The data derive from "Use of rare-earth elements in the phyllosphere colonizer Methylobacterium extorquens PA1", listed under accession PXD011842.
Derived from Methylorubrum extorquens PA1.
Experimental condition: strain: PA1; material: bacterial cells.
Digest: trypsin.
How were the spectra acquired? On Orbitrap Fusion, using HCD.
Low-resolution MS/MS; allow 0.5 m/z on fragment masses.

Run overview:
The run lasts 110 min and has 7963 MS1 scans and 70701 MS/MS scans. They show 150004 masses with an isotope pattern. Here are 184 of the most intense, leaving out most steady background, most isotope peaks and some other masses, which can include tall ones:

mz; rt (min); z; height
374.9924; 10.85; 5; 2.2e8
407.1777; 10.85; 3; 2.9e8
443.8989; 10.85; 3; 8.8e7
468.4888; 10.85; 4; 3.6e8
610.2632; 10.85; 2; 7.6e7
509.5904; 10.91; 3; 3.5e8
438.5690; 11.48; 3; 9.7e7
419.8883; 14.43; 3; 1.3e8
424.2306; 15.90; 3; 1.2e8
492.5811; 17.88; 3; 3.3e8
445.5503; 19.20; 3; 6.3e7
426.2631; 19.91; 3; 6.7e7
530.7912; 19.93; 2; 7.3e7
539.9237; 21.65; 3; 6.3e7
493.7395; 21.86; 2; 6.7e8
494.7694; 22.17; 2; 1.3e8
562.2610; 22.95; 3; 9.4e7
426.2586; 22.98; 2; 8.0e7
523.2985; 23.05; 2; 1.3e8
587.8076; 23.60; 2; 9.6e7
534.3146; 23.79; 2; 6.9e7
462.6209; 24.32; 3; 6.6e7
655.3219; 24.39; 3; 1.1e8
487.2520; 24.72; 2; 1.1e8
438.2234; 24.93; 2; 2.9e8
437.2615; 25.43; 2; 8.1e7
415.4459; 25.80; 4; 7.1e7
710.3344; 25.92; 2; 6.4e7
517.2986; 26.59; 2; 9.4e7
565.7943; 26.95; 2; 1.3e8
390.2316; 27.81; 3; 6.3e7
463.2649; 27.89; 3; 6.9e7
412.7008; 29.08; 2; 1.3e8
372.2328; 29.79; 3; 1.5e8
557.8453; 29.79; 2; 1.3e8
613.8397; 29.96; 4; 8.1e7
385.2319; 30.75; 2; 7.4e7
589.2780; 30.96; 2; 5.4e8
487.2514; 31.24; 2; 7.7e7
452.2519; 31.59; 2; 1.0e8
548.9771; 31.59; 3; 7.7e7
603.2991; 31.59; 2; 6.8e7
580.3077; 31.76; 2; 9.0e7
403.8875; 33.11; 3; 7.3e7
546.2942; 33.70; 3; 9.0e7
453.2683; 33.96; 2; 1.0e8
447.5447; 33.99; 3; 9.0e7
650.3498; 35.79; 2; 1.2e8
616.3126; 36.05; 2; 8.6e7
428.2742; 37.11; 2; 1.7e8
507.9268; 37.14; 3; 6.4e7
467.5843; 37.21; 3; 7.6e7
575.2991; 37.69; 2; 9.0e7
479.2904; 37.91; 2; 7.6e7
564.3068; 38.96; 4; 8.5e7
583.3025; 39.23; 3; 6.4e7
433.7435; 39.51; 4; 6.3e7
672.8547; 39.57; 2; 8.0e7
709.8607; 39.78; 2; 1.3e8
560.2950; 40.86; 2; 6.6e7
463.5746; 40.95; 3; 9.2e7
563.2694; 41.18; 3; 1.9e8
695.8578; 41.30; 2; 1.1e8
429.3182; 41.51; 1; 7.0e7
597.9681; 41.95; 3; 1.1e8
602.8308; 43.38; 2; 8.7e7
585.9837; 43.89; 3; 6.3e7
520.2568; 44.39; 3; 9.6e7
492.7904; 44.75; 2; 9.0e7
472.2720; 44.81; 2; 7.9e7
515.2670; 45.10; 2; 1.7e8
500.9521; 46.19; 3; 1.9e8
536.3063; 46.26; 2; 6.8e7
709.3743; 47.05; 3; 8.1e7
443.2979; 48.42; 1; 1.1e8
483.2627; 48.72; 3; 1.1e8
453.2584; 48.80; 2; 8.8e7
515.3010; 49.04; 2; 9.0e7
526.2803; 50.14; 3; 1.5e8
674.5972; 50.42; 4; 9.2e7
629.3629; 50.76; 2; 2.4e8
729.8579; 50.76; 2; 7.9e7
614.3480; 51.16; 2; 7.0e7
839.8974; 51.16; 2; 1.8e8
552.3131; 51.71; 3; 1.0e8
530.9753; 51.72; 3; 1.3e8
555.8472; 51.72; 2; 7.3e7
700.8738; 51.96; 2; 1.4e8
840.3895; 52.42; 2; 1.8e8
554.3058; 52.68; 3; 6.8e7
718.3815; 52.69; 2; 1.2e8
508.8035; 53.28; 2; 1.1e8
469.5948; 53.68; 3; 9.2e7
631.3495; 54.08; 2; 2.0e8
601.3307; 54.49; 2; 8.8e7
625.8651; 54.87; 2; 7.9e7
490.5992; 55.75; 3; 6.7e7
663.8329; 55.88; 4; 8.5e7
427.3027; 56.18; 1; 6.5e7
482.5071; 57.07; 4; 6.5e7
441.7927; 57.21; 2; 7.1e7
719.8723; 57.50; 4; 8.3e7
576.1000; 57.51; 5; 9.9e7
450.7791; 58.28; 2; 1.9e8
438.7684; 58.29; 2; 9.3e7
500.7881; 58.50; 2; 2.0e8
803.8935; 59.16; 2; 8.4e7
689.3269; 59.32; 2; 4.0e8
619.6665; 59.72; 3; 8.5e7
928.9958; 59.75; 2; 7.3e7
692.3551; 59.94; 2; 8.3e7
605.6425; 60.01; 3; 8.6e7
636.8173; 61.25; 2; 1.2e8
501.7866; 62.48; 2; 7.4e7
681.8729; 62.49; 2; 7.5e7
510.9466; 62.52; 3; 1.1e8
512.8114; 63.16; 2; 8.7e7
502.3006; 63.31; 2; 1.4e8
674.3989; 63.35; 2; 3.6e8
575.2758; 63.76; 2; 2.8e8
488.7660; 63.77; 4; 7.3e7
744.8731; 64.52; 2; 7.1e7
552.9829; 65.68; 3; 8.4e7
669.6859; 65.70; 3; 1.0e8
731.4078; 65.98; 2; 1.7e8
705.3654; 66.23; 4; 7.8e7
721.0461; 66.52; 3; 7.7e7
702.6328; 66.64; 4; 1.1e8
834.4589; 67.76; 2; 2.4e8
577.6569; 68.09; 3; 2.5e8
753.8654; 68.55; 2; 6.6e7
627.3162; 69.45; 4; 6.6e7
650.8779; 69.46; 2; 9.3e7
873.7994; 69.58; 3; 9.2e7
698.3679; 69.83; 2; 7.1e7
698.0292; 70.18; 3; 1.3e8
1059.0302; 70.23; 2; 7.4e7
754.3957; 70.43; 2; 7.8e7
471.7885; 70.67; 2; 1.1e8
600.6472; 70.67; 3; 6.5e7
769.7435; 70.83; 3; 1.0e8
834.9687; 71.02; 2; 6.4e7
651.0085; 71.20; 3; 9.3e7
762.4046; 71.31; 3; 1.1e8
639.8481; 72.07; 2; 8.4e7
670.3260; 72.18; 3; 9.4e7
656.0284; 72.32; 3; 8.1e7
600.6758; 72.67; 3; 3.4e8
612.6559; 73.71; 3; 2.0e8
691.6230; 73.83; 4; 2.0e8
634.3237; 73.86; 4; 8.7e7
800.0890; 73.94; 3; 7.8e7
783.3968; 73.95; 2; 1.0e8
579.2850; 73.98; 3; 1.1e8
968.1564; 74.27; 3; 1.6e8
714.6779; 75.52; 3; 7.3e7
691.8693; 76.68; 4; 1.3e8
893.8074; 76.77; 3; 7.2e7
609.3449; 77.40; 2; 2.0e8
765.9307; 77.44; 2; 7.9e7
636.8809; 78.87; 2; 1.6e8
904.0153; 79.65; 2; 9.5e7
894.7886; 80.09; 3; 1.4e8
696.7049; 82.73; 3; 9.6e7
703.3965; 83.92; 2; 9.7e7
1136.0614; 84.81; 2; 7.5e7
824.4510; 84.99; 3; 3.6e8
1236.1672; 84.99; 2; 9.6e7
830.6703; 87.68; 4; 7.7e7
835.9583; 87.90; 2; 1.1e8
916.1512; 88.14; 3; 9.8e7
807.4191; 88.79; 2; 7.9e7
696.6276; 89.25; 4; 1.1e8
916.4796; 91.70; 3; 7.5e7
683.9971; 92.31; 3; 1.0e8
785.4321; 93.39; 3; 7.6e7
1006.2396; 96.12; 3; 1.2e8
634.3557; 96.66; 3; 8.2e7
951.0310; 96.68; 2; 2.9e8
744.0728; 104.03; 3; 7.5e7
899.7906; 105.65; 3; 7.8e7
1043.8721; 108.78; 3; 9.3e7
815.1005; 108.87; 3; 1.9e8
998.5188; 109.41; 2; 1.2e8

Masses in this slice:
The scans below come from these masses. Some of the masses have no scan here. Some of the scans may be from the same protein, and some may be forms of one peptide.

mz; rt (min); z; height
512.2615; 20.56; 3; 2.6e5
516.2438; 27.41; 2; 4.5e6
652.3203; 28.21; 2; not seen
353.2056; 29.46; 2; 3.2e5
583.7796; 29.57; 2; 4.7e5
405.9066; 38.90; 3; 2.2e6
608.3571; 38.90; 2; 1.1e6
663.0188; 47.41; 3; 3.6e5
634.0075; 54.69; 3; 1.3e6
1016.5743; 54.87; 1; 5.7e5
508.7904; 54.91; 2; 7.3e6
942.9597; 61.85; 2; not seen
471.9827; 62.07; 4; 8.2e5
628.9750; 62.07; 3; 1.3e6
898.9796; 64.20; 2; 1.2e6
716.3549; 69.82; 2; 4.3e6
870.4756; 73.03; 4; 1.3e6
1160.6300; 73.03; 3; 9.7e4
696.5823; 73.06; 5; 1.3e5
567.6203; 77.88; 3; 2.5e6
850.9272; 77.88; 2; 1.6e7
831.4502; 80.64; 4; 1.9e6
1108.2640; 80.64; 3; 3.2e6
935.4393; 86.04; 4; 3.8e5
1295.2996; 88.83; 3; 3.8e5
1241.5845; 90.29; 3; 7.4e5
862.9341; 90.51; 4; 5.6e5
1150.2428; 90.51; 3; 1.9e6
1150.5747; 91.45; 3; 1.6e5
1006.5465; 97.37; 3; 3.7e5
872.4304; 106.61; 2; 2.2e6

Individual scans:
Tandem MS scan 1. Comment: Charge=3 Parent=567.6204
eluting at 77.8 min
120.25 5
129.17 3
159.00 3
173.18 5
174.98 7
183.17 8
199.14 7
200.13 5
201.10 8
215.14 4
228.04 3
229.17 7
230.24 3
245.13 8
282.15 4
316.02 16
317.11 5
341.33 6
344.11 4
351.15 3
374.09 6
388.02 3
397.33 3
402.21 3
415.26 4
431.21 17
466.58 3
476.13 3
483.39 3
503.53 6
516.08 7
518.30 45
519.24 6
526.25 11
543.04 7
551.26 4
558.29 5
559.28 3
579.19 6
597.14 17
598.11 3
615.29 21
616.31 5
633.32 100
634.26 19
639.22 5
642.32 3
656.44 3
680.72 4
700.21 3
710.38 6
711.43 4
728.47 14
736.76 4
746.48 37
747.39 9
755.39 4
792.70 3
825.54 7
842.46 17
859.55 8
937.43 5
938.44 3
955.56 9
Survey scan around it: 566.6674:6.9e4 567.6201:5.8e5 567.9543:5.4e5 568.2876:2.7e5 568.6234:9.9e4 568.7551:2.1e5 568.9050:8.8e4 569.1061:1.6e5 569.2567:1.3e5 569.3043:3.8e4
Peptide: EAVDEALNLLDSGQAR (prob. 99%)
Fragment matches:
* 173.18 = a(2)
* 201.10 = b(2)
* 282.15 = b(3)-H2O
* 415.26 = b(4)
* 431.21 = y(4)
* 518.30 = y(5)
* 519.24 = y(5) iso1
* 526.25 = b(5)-H2O or b(10)-H2O(2+)
* 597.14 = b(6)-H2O
* 598.11 = b(6)-H2O iso1
* 615.29 = b(6)
* 633.32 = y(6)
* 634.26 = y(6) iso1
* 710.38 = b(7)-H2O
* 728.47 = b(7) or b(14)(2+)
* 746.48 = y(7)
* 747.39 = y(7) iso1
* 842.46 = b(8)
* 859.55 = y(8)
* 955.56 = b(9)

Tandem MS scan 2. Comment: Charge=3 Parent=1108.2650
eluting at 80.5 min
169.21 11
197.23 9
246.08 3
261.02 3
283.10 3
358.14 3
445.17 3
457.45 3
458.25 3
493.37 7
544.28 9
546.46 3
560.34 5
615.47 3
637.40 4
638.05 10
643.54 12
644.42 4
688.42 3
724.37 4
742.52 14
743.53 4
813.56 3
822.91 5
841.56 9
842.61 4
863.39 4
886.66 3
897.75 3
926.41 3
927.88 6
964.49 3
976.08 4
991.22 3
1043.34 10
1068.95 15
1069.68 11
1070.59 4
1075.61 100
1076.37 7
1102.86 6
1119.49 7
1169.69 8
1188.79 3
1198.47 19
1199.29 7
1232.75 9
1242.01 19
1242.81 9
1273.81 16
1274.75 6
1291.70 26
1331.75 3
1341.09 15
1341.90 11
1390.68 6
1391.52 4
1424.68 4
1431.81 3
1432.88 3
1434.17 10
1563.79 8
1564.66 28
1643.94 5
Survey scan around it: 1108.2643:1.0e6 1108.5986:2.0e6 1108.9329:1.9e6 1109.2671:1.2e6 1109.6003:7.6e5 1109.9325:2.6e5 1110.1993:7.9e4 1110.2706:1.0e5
Peptide: VPPYSVVVSGTTPGKPLPDGTPGPGLYC[+57.0215]AVIVK (prob. 99%)
Fragment matches:
* 169.21 = a(2)
* 197.23 = b(2)
* 246.08 = y(2)
* 457.45 = b(4)
* 544.28 = b(5)
* 560.34 = y(10)(2+)
* 615.47 = a(6)
* 637.40 = y(12)(2+)
* 643.54 = b(6)
* 644.42 = b(6) iso1
* 742.52 = b(7)
* 743.53 = b(7) iso1
* 841.56 = b(8)
* 842.61 = b(8) iso1
* 927.88 = y(18)(2+)
* 1043.34 = y(31)(3+)
* 1068.95 = y(21)(2+)
* 1075.61 = y(32)(3+)
* 1169.69 = y(23)(2+) or b(12)-H2O
* 1198.47 = y(24)(2+)
* 1232.75 = y(25)-H2O(2+)
* 1242.01 = y(25)(2+)
* 1273.81 = y(12)
* 1274.75 = y(12) iso1
* 1341.09 = y(27)(2+)
* 1390.68 = y(28)(2+)
* 1431.81 = y(14)
* 1432.88 = y(14) iso1
* 1434.17 = y(29)(2+)
* 1563.79 = y(31)(2+)
* 1643.94 = y(16)

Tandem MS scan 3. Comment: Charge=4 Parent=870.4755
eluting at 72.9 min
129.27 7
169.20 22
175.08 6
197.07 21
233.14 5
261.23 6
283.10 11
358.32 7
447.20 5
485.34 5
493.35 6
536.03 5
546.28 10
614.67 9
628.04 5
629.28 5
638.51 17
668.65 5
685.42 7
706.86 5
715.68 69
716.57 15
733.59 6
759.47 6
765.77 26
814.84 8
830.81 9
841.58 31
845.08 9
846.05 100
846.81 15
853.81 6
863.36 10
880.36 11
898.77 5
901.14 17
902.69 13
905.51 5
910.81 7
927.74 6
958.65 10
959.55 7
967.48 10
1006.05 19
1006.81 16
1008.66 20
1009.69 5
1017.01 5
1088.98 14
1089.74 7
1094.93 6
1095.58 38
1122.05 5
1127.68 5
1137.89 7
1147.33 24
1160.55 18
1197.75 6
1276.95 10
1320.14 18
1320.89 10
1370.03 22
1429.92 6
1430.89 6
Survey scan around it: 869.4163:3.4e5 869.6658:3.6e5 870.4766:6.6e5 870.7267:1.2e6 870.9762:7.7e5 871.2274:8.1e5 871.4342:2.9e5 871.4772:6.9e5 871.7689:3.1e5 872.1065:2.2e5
Relative to scan 2, this peptide measures about 156.10 Da heavier. The peaks in common include that scan's b(2) and b(8). Moved by the same mass, divided by the ion's charge: that scan's y(12) to 1429.92 (y(13) here), y(12)(2+) to 715.68 (y(13)(2+) here), y(25)(2+) to 1320.14 (y(26)(2+) here), y(32)(3+) to 1127.68 (y(33)(3+) here).
Peptide: VPPYSVVVSGTTPGKPLPDGTPGPGLYC[+57.0215]AVIVKR (prob. 90%)
Fragment matches:
* 169.20 = a(2)
* 175.08 = y(1)
* 197.07 = b(2)
* 614.67 = y(5)
* 638.51 = y(11)(2+) or y(18)(3+)
* 668.65 = y(6)-NH3
* 685.42 = y(6)
* 715.68 = y(13)(2+)
* 841.58 = b(8)
* 880.36 = b(18)-H2O(2+) or y(26)(3+)
* 967.48 = b(10)-H2O
* 1008.66 = y(8)
* 1009.69 = y(8) iso1
* 1127.68 = y(33)(3+)
* 1137.89 = y(22)-H2O(2+)
* 1320.14 = y(26)(2+)
* 1429.92 = y(13)
* 1430.89 = y(13) iso1

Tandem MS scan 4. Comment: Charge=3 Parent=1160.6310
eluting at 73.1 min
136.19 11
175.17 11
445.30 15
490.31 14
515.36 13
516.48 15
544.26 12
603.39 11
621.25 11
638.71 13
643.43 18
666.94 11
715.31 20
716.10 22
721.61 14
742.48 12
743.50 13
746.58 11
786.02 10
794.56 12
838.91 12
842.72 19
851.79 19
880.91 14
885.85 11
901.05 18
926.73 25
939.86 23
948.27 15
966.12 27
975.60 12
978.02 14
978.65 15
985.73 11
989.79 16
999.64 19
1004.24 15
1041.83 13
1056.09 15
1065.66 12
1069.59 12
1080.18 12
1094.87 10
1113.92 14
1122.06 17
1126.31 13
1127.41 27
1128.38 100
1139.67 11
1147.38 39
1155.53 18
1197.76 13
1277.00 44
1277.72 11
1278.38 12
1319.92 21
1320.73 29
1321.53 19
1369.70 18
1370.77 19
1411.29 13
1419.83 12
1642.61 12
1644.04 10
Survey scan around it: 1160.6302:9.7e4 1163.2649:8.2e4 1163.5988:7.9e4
Peptide: no reliable match

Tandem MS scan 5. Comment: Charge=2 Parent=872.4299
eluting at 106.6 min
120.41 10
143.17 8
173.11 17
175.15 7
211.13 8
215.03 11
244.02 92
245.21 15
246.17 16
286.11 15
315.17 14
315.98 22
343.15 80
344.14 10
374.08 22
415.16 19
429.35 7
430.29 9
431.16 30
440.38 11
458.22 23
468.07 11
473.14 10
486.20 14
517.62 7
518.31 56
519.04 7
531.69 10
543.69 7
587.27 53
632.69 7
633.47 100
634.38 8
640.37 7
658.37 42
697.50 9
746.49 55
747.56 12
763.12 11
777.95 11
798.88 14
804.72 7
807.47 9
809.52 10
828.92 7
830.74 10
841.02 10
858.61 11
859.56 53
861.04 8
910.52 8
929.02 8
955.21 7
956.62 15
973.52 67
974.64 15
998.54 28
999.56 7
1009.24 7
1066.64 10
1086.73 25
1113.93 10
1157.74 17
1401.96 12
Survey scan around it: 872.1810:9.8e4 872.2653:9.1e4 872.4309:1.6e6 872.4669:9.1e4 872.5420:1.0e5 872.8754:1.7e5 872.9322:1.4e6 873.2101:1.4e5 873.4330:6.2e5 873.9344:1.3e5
Compared with scan 1, this peptide measures about 43.01 Da heavier. Shared peaks include scan 1's y(4), y(5), y(6), y(7) and y(8). Moved by the same mass: scan 1's b(2) to 244.02, b(4) to 458.22, b(6) to 658.37, b(9) to 998.54.
Peptide: [+43.0058]-EAVDEALNLLDSGQAR (prob. 90%)
Fragment matches:
* 173.11 = b(1)
* 175.15 = y(1)
* 244.02 = b(2)
* 246.17 = y(2)
* 315.17 = a(3)
* 343.15 = b(3)
* 374.08 = y(3)
* 430.29 = a(4) or y(8)(2+)
* 431.16 = y(4)
* 440.38 = b(4)-H2O
* 458.22 = b(4)
* 518.31 = y(5)
* 543.69 = y(10)(2+)
* 587.27 = b(5)
* 633.47 = y(6)
* 634.38 = y(6) iso1
* 640.37 = b(6)-H2O
* 658.37 = b(6)
* 746.49 = y(7)
* 747.56 = y(7) iso1
* 859.56 = y(8)
* 956.62 = y(9)-NH3
* 973.52 = y(9)
* 974.64 = y(9) iso1
* 998.54 = b(9)
* 999.56 = b(9) iso1
* 1086.73 = y(10)
* 1157.74 = y(11)
* 1401.96 = y(13)

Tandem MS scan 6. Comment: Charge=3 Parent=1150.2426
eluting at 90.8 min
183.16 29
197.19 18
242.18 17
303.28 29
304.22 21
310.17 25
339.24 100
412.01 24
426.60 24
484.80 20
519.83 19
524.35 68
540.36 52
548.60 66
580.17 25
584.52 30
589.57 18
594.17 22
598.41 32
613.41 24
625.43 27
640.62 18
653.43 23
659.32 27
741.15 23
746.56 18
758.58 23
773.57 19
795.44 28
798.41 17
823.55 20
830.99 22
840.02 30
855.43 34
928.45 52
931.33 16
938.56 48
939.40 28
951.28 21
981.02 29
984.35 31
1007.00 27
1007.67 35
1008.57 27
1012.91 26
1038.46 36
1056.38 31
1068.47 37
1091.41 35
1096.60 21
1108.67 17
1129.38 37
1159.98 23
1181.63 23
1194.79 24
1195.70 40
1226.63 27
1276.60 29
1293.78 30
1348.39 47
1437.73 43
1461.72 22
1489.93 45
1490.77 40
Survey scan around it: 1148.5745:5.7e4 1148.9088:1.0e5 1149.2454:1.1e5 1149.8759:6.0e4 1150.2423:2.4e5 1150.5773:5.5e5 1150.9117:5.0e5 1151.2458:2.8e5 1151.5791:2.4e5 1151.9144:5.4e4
Peptide: NC[+57.0215]HISGGAGIAGVLEPLQANPVIIEDNC[+57.0215]FVGAR (prob. 90%)
Fragment matches:
* 303.28 = y(3)
* 519.83 = b(11)(2+)
* 548.60 = b(12)(2+)
* 758.58 = b(16)-H2O(2+)
* 823.55 = y(7)
* 938.56 = y(8)
* 939.40 = y(8) iso1
* 1007.00 = y(18)(2+)
* 1038.46 = b(11)
* 1194.79 = b(13)
* 1293.78 = y(11)
* 1489.93 = y(13)
* 1490.77 = y(13) iso1

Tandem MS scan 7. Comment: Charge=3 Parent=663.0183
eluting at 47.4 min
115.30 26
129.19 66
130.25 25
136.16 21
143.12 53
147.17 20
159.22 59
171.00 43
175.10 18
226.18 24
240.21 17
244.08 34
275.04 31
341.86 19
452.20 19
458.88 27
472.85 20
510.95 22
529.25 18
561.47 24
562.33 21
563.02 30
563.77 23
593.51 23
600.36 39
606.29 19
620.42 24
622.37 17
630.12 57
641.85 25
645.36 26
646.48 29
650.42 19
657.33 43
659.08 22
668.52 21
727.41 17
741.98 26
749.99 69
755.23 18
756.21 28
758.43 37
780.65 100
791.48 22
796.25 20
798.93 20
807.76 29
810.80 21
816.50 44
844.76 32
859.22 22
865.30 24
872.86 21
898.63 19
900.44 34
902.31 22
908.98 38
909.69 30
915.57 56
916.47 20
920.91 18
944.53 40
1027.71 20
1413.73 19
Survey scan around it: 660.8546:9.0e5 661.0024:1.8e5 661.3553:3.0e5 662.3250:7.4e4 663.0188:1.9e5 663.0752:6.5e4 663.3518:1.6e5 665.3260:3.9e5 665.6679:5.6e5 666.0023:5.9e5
Peptide: VAEKAGDSWQVNQWLKK (prob. 99%)
Fragment matches:
* 129.19 = y(1)-H2O
* 143.12 = a(2)
* 147.17 = y(1)
* 159.22 = immonium W
* 171.00 = b(2)
* 275.04 = y(2)
* 472.85 = b(9)(2+)
* 630.12 = y(16)(3+)
* 657.33 = parent-H2O(3+)
* 659.08 = y(10)(2+)
* 758.43 = b(8)
* 780.65 = y(13)(2+)
* 791.48 = b(14)-H2O(2+)
* 816.50 = y(6)
* 844.76 = y(14)(2+)
* 898.63 = y(7)-NH3
* 908.98 = y(15)(2+)
* 915.57 = y(7)
* 916.47 = y(7) iso1
* 920.91 = b(16)(2+)
* 944.53 = y(16)(2+) or b(9)
* 1413.73 = b(13)

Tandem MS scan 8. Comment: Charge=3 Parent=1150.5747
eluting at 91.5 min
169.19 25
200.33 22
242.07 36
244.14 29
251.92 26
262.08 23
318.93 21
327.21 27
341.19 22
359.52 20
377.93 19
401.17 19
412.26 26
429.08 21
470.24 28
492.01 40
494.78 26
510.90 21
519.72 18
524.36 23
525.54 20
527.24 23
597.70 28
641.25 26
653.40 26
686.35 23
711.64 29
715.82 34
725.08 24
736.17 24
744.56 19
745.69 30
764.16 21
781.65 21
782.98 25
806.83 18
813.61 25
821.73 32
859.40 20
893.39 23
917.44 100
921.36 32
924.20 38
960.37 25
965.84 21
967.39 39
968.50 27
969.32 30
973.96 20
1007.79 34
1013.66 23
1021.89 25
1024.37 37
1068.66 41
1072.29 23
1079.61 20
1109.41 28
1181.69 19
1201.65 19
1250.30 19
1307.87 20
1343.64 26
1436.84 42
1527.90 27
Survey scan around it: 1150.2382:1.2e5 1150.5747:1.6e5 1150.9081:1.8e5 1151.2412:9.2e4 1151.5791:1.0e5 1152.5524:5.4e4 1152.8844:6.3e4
Peptide: NC[+57.0215]HISGGAGIAGVLEPLQANPVIIEDN[+0.9840]C[+57.0215]FVGAR (prob. 45%) or NC[+57.0215]HISGGAGIAGVLEPLQANPVIIEDNC[+57.0215]FVGAR[+0.9840] (prob. 10%)
Fragment matches (first sequence):
* 412.26 = b(3)
* 967.39 = b(10)
* 968.50 = b(10) iso1
* 1007.79 = y(18)(2+)
* 1068.66 = y(9)
* 1072.29 = y(19)(2+)
* 1181.69 = y(10)
* 1307.87 = b(14)
* 1436.84 = b(15)

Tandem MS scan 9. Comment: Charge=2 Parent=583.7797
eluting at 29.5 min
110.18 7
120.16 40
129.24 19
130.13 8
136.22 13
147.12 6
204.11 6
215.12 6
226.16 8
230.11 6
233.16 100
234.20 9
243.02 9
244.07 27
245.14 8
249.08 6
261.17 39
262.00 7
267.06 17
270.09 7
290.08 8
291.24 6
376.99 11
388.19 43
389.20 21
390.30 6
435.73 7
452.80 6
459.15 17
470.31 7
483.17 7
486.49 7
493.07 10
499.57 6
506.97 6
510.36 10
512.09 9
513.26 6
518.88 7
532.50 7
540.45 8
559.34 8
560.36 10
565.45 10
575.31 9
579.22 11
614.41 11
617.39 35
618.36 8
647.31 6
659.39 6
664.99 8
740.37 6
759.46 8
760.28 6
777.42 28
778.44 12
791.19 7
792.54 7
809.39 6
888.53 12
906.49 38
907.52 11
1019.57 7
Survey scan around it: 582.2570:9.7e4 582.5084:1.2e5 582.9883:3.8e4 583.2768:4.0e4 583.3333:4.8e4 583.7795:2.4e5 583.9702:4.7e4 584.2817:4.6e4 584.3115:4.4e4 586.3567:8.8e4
Peptide: FLEC[+57.0215]GTAPSGK (prob. 99%)
Fragment matches:
* 129.24 = y(1)-H2O
* 147.12 = y(1)
* 204.11 = y(2)
* 230.11 = y(5)(2+)
* 233.16 = a(2)
* 261.17 = b(2)
* 291.24 = y(3)
* 388.19 = y(4)
* 510.36 = y(10)(2+)
* 560.36 = y(6)
* 617.39 = y(7)
* 618.36 = y(7) iso1
* 759.46 = y(8)-H2O
* 777.42 = y(8)
* 778.44 = y(8) iso1
* 888.53 = y(9)-H2O
* 906.49 = y(9)
* 907.52 = y(9) iso1
* 1019.57 = y(10)

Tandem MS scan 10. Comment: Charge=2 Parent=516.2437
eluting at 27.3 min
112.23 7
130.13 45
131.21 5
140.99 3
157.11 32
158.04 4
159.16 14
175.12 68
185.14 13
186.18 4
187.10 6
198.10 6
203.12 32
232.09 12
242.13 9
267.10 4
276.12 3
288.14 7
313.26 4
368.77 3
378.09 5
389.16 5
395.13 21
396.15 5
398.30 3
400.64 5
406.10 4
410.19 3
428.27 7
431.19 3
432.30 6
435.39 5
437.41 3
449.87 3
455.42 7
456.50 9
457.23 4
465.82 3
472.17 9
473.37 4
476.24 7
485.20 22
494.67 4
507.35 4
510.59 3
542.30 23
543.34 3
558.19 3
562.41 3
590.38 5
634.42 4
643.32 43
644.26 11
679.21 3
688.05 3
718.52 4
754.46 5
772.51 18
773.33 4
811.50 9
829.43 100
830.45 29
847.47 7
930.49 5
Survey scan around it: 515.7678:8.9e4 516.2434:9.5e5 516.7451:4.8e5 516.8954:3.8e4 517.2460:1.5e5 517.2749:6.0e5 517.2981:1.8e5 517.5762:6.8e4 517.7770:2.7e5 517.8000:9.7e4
Peptide: TTGETFYGR (prob. 99%)
Fragment matches:
* 157.11 = y(1)-H2O
* 175.12 = y(1) or a(2)
* 185.14 = b(2)-H2O
* 203.12 = b(2)
* 232.09 = a(3) or y(2)
* 242.13 = b(3)-H2O
* 389.16 = b(4)
* 395.13 = y(3)
* 396.15 = y(3) iso1
* 472.17 = b(5)-H2O
* 473.37 = b(5)-H2O iso1
* 542.30 = y(4)
* 543.34 = y(4) iso1
* 643.32 = y(5)
* 644.26 = y(5) iso1
* 754.46 = y(6)-H2O
* 772.51 = y(6)
* 773.33 = y(6) iso1
* 829.43 = y(7)
* 830.45 = y(7) iso1
* 930.49 = y(8)

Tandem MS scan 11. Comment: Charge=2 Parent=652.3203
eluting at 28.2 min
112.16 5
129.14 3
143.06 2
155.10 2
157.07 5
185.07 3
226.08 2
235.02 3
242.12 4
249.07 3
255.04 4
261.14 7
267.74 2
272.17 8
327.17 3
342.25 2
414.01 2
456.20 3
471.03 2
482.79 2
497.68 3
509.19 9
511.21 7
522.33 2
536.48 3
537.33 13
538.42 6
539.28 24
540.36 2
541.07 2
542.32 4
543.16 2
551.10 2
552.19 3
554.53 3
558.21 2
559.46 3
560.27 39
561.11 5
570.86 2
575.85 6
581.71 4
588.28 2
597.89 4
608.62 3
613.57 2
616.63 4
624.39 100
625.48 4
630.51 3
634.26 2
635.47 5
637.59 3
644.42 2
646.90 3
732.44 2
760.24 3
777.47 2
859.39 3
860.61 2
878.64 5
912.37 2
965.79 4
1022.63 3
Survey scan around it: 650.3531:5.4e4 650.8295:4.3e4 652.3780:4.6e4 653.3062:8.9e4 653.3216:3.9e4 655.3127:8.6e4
Peptide: AIPGSTAQAMDNK (prob. 95%)
Fragment matches:
* 129.14 = y(1)-H2O
* 157.07 = a(2)
* 185.07 = b(2)
* 261.14 = y(2)
* 509.19 = b(6)-H2O
* 560.27 = y(11)(2+)
* 777.47 = y(7)

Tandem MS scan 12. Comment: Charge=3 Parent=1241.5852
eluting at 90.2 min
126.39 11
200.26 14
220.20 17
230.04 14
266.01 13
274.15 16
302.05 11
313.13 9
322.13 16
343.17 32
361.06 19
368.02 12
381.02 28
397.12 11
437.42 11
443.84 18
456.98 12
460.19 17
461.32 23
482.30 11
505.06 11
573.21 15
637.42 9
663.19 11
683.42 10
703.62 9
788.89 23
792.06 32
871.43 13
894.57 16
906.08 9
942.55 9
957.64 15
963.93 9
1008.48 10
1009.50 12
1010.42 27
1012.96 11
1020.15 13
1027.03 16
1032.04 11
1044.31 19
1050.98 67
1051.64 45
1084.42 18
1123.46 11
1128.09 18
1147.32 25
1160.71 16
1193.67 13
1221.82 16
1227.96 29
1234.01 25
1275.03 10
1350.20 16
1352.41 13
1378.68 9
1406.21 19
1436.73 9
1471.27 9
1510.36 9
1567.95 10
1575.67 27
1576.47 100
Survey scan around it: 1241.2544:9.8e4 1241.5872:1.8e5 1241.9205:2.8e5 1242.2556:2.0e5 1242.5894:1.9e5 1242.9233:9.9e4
Peptide: LNDMVPIEGGPGSSAWWDKVPSKFDNWGEAEFR at M+1 (prob. 55%) or LNDMVPIEGGPGSSAWWDKVPSKFDN[+0.9840]WGEAEFR (prob. 15%)
Fragment matches (first sequence):
* 200.26 = a(2)
* 322.13 = y(2)
* 343.17 = b(3)
* 573.21 = b(5)
* 792.06 = y(13)(2+)
* 894.57 = y(7) or b(8)-H2O
* 1008.48 = y(8)
* 1009.50 = b(10)-NH3
* 1050.98 = y(28)(3+)
* 1123.46 = y(9) or b(11)
* 1227.96 = y(20)(2+)
* 1575.67 = y(28)(2+)

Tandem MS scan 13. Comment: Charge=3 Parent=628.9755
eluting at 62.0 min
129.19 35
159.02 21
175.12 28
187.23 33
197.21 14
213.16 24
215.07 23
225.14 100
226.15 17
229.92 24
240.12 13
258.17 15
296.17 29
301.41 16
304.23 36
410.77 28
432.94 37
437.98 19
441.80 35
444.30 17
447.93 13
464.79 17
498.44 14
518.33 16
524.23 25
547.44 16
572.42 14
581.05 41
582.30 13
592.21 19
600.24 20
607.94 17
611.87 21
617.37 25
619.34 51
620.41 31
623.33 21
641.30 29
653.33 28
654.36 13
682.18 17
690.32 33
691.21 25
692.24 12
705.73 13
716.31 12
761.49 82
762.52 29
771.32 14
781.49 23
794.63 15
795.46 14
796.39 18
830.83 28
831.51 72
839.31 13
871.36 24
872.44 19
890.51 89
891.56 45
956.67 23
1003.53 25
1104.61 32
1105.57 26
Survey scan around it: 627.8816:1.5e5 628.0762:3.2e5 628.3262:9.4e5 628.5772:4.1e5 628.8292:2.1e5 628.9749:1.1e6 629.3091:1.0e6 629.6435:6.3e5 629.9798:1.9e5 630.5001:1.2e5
Peptide: SHADLEKTIEAAWEER (prob. 99%)
Fragment matches:
* 159.02 = immonium W
* 175.12 = y(1)
* 197.21 = a(2) or b(4)-H2O(2+)
* 225.14 = b(2)
* 296.17 = b(3)
* 304.23 = y(2)
* 432.94 = b(8)-H2O(2+)
* 441.80 = b(8)(2+)
* 498.44 = b(9)(2+)
* 524.23 = b(5)
* 619.34 = y(4)
* 623.33 = parent-H2O(3+)
* 653.33 = b(6)
* 654.36 = b(6) iso1
* 690.32 = y(5)
* 761.49 = y(6)
* 762.52 = y(6) iso1
* 781.49 = b(7)
* 830.83 = y(14)(2+)
* 890.51 = y(7)
* 891.56 = y(7) iso1
* 1003.53 = y(8)
* 1104.61 = y(9)
* 1105.57 = y(9) iso1

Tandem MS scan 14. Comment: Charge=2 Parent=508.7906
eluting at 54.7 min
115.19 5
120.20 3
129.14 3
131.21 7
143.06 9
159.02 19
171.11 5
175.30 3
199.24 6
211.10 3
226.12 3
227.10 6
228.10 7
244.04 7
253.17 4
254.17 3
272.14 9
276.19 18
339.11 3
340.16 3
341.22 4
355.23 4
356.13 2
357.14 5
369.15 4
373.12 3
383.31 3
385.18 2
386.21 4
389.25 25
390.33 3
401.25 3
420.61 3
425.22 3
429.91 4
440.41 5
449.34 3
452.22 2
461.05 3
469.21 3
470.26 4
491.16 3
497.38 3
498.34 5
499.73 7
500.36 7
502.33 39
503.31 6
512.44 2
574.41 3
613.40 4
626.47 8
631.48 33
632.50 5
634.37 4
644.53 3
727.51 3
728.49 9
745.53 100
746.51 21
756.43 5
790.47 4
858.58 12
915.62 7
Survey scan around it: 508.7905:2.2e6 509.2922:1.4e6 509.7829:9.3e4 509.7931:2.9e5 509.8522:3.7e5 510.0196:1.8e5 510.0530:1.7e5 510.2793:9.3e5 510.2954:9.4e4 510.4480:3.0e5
Peptide: TGINELLRT (prob. 99%)
Fragment matches:
* 120.20 = y(1)
* 131.21 = a(2)
* 159.02 = b(2)
* 272.14 = b(3)
* 276.19 = y(2)
* 369.15 = b(4)-NH3
* 386.21 = b(4)
* 389.25 = y(3)
* 390.33 = y(3) iso1
* 497.38 = b(5)-H2O
* 498.34 = b(5)-NH3
* 502.33 = y(4)
* 503.31 = y(4) iso1
* 613.40 = y(5)-H2O
* 631.48 = y(5)
* 632.50 = y(5) iso1
* 727.51 = y(6)-H2O
* 728.49 = y(6)-NH3
* 745.53 = y(6)
* 746.51 = y(6) iso1
* 858.58 = y(7)
* 915.62 = y(8)

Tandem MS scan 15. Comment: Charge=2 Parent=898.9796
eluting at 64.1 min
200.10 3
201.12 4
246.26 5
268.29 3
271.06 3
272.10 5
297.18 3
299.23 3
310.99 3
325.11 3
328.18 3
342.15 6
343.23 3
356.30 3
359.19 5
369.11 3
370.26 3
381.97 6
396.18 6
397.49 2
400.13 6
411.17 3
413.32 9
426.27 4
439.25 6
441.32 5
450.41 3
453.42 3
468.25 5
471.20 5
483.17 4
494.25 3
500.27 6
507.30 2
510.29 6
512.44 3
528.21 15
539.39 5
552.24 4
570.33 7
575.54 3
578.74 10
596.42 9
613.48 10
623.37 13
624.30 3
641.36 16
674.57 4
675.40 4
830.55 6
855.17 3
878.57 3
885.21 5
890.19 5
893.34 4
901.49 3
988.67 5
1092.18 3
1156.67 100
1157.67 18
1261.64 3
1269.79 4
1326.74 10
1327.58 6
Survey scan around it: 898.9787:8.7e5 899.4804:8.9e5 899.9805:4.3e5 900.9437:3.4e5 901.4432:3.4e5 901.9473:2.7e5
Peptide: AEAAGAGLPASAGVVTDIAR (prob. 99%)
Fragment matches:
* 201.12 = b(2)
* 246.26 = y(2)
* 272.10 = b(3)
* 325.11 = b(4)-H2O
* 342.15 = y(3)-NH3
* 359.19 = y(3)
* 400.13 = b(5)
* 471.20 = b(6)
* 500.27 = a(7)
* 510.29 = b(7)-H2O
* 528.21 = b(7)
* 578.74 = y(12)(2+)
* 623.37 = b(8)-H2O
* 641.36 = b(8)
* 830.55 = y(8)
* 901.49 = y(9)
* 988.67 = y(10)
* 1156.67 = y(12)
* 1157.67 = y(12) iso1
* 1269.79 = y(13)
* 1326.74 = y(14)
* 1327.58 = y(14) iso1

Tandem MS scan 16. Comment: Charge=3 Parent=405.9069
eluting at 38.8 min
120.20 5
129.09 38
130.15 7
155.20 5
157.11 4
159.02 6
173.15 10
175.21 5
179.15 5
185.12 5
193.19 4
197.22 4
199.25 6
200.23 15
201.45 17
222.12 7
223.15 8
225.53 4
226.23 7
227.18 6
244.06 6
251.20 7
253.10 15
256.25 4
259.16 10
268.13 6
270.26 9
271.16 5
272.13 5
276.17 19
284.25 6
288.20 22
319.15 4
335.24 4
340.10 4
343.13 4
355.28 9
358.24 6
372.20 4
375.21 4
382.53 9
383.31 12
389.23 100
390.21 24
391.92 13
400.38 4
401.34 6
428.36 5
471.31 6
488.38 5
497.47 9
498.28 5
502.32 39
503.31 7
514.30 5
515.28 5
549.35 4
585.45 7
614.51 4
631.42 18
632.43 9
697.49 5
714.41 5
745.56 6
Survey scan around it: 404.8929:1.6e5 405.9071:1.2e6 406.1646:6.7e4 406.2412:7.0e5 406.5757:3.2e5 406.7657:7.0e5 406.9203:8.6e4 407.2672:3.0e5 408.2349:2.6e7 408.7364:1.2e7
Relative to scan 14, this peptide measures about 199.13 Da heavier. The peaks in common include that scan's y(2), y(3), y(4) and y(5). Moved by the same mass: that scan's b(2) to 358.24 (b(4) here), b(3) to 471.31 (b(5) here), b(4) to 585.45 (b(6) here).
Peptide: AKTGINELLRT (prob. 99%)
Fragment matches:
* 200.23 = b(2)
* 259.16 = y(2)-NH3
* 276.17 = y(2)
* 358.24 = b(4)
* 372.20 = y(3)-NH3
* 382.53 = y(10)(3+)
* 389.23 = y(3)
* 390.21 = y(3) iso1
* 471.31 = b(5)
* 502.32 = y(4)
* 503.31 = y(4) iso1
* 585.45 = b(6)
* 631.42 = y(5)
* 632.43 = y(5) iso1
* 714.41 = b(7)

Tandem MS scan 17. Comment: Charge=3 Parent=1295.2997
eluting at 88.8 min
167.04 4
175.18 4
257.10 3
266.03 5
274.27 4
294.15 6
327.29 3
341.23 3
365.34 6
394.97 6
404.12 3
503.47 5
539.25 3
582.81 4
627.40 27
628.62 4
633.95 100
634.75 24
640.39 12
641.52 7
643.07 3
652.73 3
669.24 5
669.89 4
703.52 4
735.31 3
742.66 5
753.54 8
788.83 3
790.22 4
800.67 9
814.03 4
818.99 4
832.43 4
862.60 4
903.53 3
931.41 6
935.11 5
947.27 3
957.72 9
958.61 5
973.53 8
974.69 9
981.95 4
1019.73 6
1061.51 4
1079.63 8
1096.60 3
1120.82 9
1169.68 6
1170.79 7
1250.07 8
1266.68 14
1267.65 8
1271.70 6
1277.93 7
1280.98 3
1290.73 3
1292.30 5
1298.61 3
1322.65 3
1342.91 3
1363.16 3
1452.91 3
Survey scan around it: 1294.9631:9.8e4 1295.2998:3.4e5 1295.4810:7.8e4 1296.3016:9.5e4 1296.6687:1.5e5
Peptide: AADTPPAEPAASPIPSAVPSPTGMNFAAPPVAC[+57.0215]DPGQAVR at M+1 (prob. 90%)
Fragment matches:
* 175.18 = y(1)
* 274.27 = y(2)
* 327.29 = y(3)-H2O
* 341.23 = b(4)-H2O
* 627.40 = y(6)
* 633.95 = y(12)(2+)
* 753.54 = b(8)
* 832.43 = b(9)-H2O
* 903.53 = b(10)-H2O
* 973.53 = y(9)
* 974.69 = b(11)-H2O
* 1061.51 = b(12)-H2O
* 1079.63 = b(12)
* 1120.82 = y(22)(2+)
* 1169.68 = y(11)
* 1266.68 = y(12)
* 1267.65 = y(12) iso1
* 1271.70 = b(14)-H2O

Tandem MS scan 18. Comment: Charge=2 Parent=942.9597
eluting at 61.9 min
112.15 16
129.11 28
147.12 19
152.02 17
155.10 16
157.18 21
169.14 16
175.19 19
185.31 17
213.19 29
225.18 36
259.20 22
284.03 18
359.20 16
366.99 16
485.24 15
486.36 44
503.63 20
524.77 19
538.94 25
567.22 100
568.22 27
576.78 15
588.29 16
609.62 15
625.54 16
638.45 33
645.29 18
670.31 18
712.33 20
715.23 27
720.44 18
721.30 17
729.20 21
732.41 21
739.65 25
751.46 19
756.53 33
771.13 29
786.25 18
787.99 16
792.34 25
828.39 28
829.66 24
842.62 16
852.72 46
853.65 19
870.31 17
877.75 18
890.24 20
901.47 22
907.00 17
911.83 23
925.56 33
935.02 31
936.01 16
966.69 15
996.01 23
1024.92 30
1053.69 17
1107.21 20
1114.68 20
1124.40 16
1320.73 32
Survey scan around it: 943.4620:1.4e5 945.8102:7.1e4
Peptide: SHADLEKTIEAAWEER (prob. 45%)
Fragment matches:
* 157.18 = y(1)-H2O
* 175.19 = y(1)
* 225.18 = b(2)
* 890.24 = y(7)
* 1124.40 = b(10)

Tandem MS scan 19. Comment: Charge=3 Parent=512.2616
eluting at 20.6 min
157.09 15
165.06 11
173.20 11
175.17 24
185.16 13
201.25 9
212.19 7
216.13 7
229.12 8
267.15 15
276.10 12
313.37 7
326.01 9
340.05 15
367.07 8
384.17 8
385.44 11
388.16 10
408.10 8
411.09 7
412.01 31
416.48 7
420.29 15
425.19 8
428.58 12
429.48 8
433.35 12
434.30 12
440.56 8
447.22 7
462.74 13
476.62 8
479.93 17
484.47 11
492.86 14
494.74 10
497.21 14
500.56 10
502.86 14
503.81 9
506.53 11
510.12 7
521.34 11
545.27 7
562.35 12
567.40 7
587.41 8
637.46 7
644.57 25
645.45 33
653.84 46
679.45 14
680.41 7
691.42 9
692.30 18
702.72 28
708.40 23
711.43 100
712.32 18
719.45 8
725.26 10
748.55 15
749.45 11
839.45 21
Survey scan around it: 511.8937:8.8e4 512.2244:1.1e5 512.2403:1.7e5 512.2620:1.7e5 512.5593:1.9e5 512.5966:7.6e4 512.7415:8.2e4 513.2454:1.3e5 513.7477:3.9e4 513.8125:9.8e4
Peptide: none found

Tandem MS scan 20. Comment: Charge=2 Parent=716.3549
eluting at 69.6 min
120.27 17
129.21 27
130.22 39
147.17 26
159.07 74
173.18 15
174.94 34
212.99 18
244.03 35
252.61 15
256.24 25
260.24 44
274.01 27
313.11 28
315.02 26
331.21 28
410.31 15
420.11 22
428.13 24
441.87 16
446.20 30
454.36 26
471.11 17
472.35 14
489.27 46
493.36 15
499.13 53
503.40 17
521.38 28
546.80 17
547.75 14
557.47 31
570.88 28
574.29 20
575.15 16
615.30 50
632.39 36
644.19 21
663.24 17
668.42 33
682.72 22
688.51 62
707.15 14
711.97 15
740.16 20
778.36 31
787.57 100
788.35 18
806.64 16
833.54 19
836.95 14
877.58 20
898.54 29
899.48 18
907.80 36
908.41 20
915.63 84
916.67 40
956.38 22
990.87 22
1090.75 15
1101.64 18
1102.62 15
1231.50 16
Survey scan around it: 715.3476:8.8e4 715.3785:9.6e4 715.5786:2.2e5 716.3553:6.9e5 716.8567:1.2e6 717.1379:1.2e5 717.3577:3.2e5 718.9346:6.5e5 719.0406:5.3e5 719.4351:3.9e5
Peptide: AGDSWQVNQWLK (prob. 99%)
Fragment matches:
* 129.21 = b(2) or y(1)-H2O
* 130.22 = y(1)-NH3
* 147.17 = y(1)
* 159.07 = immonium W
* 260.24 = y(2)
* 313.11 = b(4)-H2O
* 331.21 = b(4)
* 489.27 = a(5)
* 574.29 = y(4)
* 688.51 = y(5)
* 787.57 = y(6)
* 898.54 = y(7)-NH3
* 899.48 = y(7)-NH3 iso1
* 915.63 = y(7)
* 916.67 = y(7) iso1
* 1101.64 = y(8)
* 1102.62 = y(8) iso1

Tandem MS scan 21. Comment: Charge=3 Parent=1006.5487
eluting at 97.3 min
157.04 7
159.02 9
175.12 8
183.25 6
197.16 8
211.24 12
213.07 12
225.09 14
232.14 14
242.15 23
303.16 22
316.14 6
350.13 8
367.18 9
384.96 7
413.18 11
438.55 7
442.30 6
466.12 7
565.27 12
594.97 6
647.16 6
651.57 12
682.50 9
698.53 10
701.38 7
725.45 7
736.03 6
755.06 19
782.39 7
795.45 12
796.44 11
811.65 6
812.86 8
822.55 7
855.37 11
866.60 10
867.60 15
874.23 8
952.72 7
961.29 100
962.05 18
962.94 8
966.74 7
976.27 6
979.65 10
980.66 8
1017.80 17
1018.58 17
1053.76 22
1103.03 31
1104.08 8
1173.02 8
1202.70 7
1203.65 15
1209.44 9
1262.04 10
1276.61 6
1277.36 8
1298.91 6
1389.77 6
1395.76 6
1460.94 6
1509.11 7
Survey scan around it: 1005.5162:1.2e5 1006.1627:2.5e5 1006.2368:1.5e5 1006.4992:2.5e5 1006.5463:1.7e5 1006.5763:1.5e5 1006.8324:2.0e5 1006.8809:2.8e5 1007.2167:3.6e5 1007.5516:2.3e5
Peptide: IQWDASIVALPDSLPINAETGKPLAELR (prob. 99%)
Fragment matches:
* 157.04 = y(1)-H2O
* 159.02 = immonium W
* 175.12 = y(1)
* 225.09 = b(2)-NH3
* 242.15 = b(2)
* 442.30 = y(8)(2+)
* 698.53 = y(6)
* 701.38 = b(6)
* 755.06 = y(14)(2+)
* 811.65 = y(15)(2+)
* 855.37 = y(16)(2+)
* 866.60 = y(8)-NH3
* 961.29 = y(18)(2+)
* 1017.80 = y(19)(2+) or b(19)(2+)
* 1103.03 = y(21)(2+)
* 1202.70 = y(23)(2+)
* 1209.44 = b(23)(2+)
* 1298.91 = y(12)

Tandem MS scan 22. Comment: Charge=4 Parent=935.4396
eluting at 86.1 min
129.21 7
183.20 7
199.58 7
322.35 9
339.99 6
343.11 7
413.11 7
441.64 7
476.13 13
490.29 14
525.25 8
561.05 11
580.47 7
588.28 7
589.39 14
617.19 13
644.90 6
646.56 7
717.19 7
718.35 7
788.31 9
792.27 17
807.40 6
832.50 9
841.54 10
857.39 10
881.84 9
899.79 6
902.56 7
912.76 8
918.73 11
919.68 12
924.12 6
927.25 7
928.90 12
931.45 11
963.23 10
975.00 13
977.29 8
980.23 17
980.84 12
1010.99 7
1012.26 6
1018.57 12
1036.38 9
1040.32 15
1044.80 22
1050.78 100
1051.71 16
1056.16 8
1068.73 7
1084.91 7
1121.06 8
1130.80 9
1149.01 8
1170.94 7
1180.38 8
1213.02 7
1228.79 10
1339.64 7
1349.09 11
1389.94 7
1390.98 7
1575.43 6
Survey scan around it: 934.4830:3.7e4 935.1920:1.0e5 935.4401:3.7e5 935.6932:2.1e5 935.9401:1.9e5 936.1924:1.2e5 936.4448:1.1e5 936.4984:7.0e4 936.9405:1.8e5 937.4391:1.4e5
Peptide: LNDM[+15.9949]VPIEGGPGSSAWWDKVPSKFDNWGEAEFR at M+1 (prob. 98%)
Fragment matches:
* 322.35 = y(2)
* 343.11 = b(3)
* 490.29 = b(4)
* 589.39 = b(5)
* 792.27 = y(13)(2+)
* 841.54 = y(14)(2+)
* 899.79 = y(23)(3+)
* 918.73 = y(24)(3+)
* 963.23 = y(16)(2+)
* 980.84 = y(26)(3+)
* 1018.57 = y(27)(3+)
* 1050.78 = y(28)(3+)
* 1056.16 = y(17)(2+)
* 1149.01 = y(18)(2+)
* 1349.09 = y(23)(2+)
* 1575.43 = y(28)(2+)

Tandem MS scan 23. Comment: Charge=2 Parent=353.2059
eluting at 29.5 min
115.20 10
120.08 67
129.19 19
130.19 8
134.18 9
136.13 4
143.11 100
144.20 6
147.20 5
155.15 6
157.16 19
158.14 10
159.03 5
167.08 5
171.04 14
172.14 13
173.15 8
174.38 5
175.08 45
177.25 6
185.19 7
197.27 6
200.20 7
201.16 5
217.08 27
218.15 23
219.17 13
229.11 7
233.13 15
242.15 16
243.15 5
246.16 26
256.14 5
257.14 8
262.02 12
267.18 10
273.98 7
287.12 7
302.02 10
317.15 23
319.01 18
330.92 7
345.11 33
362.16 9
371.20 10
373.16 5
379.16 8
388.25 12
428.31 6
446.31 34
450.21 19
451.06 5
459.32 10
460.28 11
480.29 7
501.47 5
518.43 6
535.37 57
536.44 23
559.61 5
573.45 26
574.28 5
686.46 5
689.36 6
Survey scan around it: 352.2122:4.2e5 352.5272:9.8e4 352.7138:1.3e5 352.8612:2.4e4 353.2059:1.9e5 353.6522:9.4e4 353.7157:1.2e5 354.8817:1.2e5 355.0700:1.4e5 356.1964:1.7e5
Peptide: no reliable match

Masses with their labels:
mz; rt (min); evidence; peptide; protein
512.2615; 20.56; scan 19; unlabelled; -
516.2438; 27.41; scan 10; TTGETFYGR; dapD
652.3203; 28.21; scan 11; AIPGSTAQAMDNK; Glycosyltransferase family 2 protein (A0AAX3WDD8)
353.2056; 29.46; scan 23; unlabelled; -
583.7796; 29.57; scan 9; FLEC[+57.0215]GTAPSGK; Uncharacterized protein (A0AAX3WGE8)
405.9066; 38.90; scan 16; AKTGINELLRT; dapD
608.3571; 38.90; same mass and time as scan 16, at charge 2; AKTGINELLRT; dapD
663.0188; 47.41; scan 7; VAEKAGDSWQVNQWLKK; dapD
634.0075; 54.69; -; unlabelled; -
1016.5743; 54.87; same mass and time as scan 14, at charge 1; TGINELLRT; dapD
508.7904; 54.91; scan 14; TGINELLRT; dapD
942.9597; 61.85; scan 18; SHADLEKTIEAAWEER (only a guess); dapD, if the peptide is right
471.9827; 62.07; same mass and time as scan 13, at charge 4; SHADLEKTIEAAWEER; dapD
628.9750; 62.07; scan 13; SHADLEKTIEAAWEER; dapD
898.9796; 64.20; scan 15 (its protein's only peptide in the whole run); AEAAGAGLPASAGVVTDIAR; Uncharacterized protein (A0AAX3WB22) (rests on one peptide)
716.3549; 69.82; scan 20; AGDSWQVNQWLK; dapD
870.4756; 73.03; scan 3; VPPYSVVVSGTTPGKPLPDGTPGPGLYC[+57.0215]AVIVKR; dapD
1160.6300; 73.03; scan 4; unlabelled; -
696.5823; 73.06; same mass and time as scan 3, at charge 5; VPPYSVVVSGTTPGKPLPDGTPGPGLYC[+57.0215]AVIVKR; dapD
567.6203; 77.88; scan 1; EAVDEALNLLDSGQAR; dapD
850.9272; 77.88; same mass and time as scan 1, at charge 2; EAVDEALNLLDSGQAR; dapD
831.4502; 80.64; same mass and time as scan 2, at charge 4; VPPYSVVVSGTTPGKPLPDGTPGPGLYC[+57.0215]AVIVK; dapD
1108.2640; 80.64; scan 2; VPPYSVVVSGTTPGKPLPDGTPGPGLYC[+57.0215]AVIVK; dapD
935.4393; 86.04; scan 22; LNDM[+15.9949]VPIEGGPGSSAWWDKVPSKFDNWGEAEFR at M+1; dapD
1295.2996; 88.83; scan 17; AADTPPAEPAASPIPSAVPSPTGMNFAAPPVAC[+57.0215]DPGQAVR at M+1; Uncharacterized protein (A0AAX3WGE8)
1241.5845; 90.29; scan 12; LNDMVPIEGGPGSSAWWDKVPSKFDNWGEAEFR at M+1 (uncertain); dapD, if the peptide is right
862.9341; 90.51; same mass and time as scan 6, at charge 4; NC[+57.0215]HISGGAGIAGVLEPLQANPVIIEDNC[+57.0215]FVGAR; dapD
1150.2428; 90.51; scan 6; NC[+57.0215]HISGGAGIAGVLEPLQANPVIIEDNC[+57.0215]FVGAR; dapD
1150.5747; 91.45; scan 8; NC[+57.0215]HISGGAGIAGVLEPLQANPVIIEDN[+0.9840]C[+57.0215]FVGAR (only a guess); dapD, if the peptide is right
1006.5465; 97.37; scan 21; IQWDASIVALPDSLPINAETGKPLAELR; Uncharacterized protein (A0AAX3WGE8)
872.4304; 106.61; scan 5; [+43.0058]-EAVDEALNLLDSGQAR; dapD

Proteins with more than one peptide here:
- Scans 1, 2, 3, 5, 6, 7, 10, 13, 14, 16, 20 and 22: 11 peptides of 2,3,4,5-tetrahydropyridine-2,6-dicarboxylate N-succinyltransferase (dapD, A9W317, Methylorubrum extorquens). These scans cover residues 2-17, 30-62, 70-102, 158-190, 221-263 and 270-280 of its 280 residues. Scans 8, 12 and 18 may belong here too.
- Scans 9, 17 and 21: 3 peptides of Uncharacterized protein (KEC54_26035, A0AAX3WGE8, Methylorubrum extorquens). These scans cover residues 71-110 and 180-218 of its 290 residues.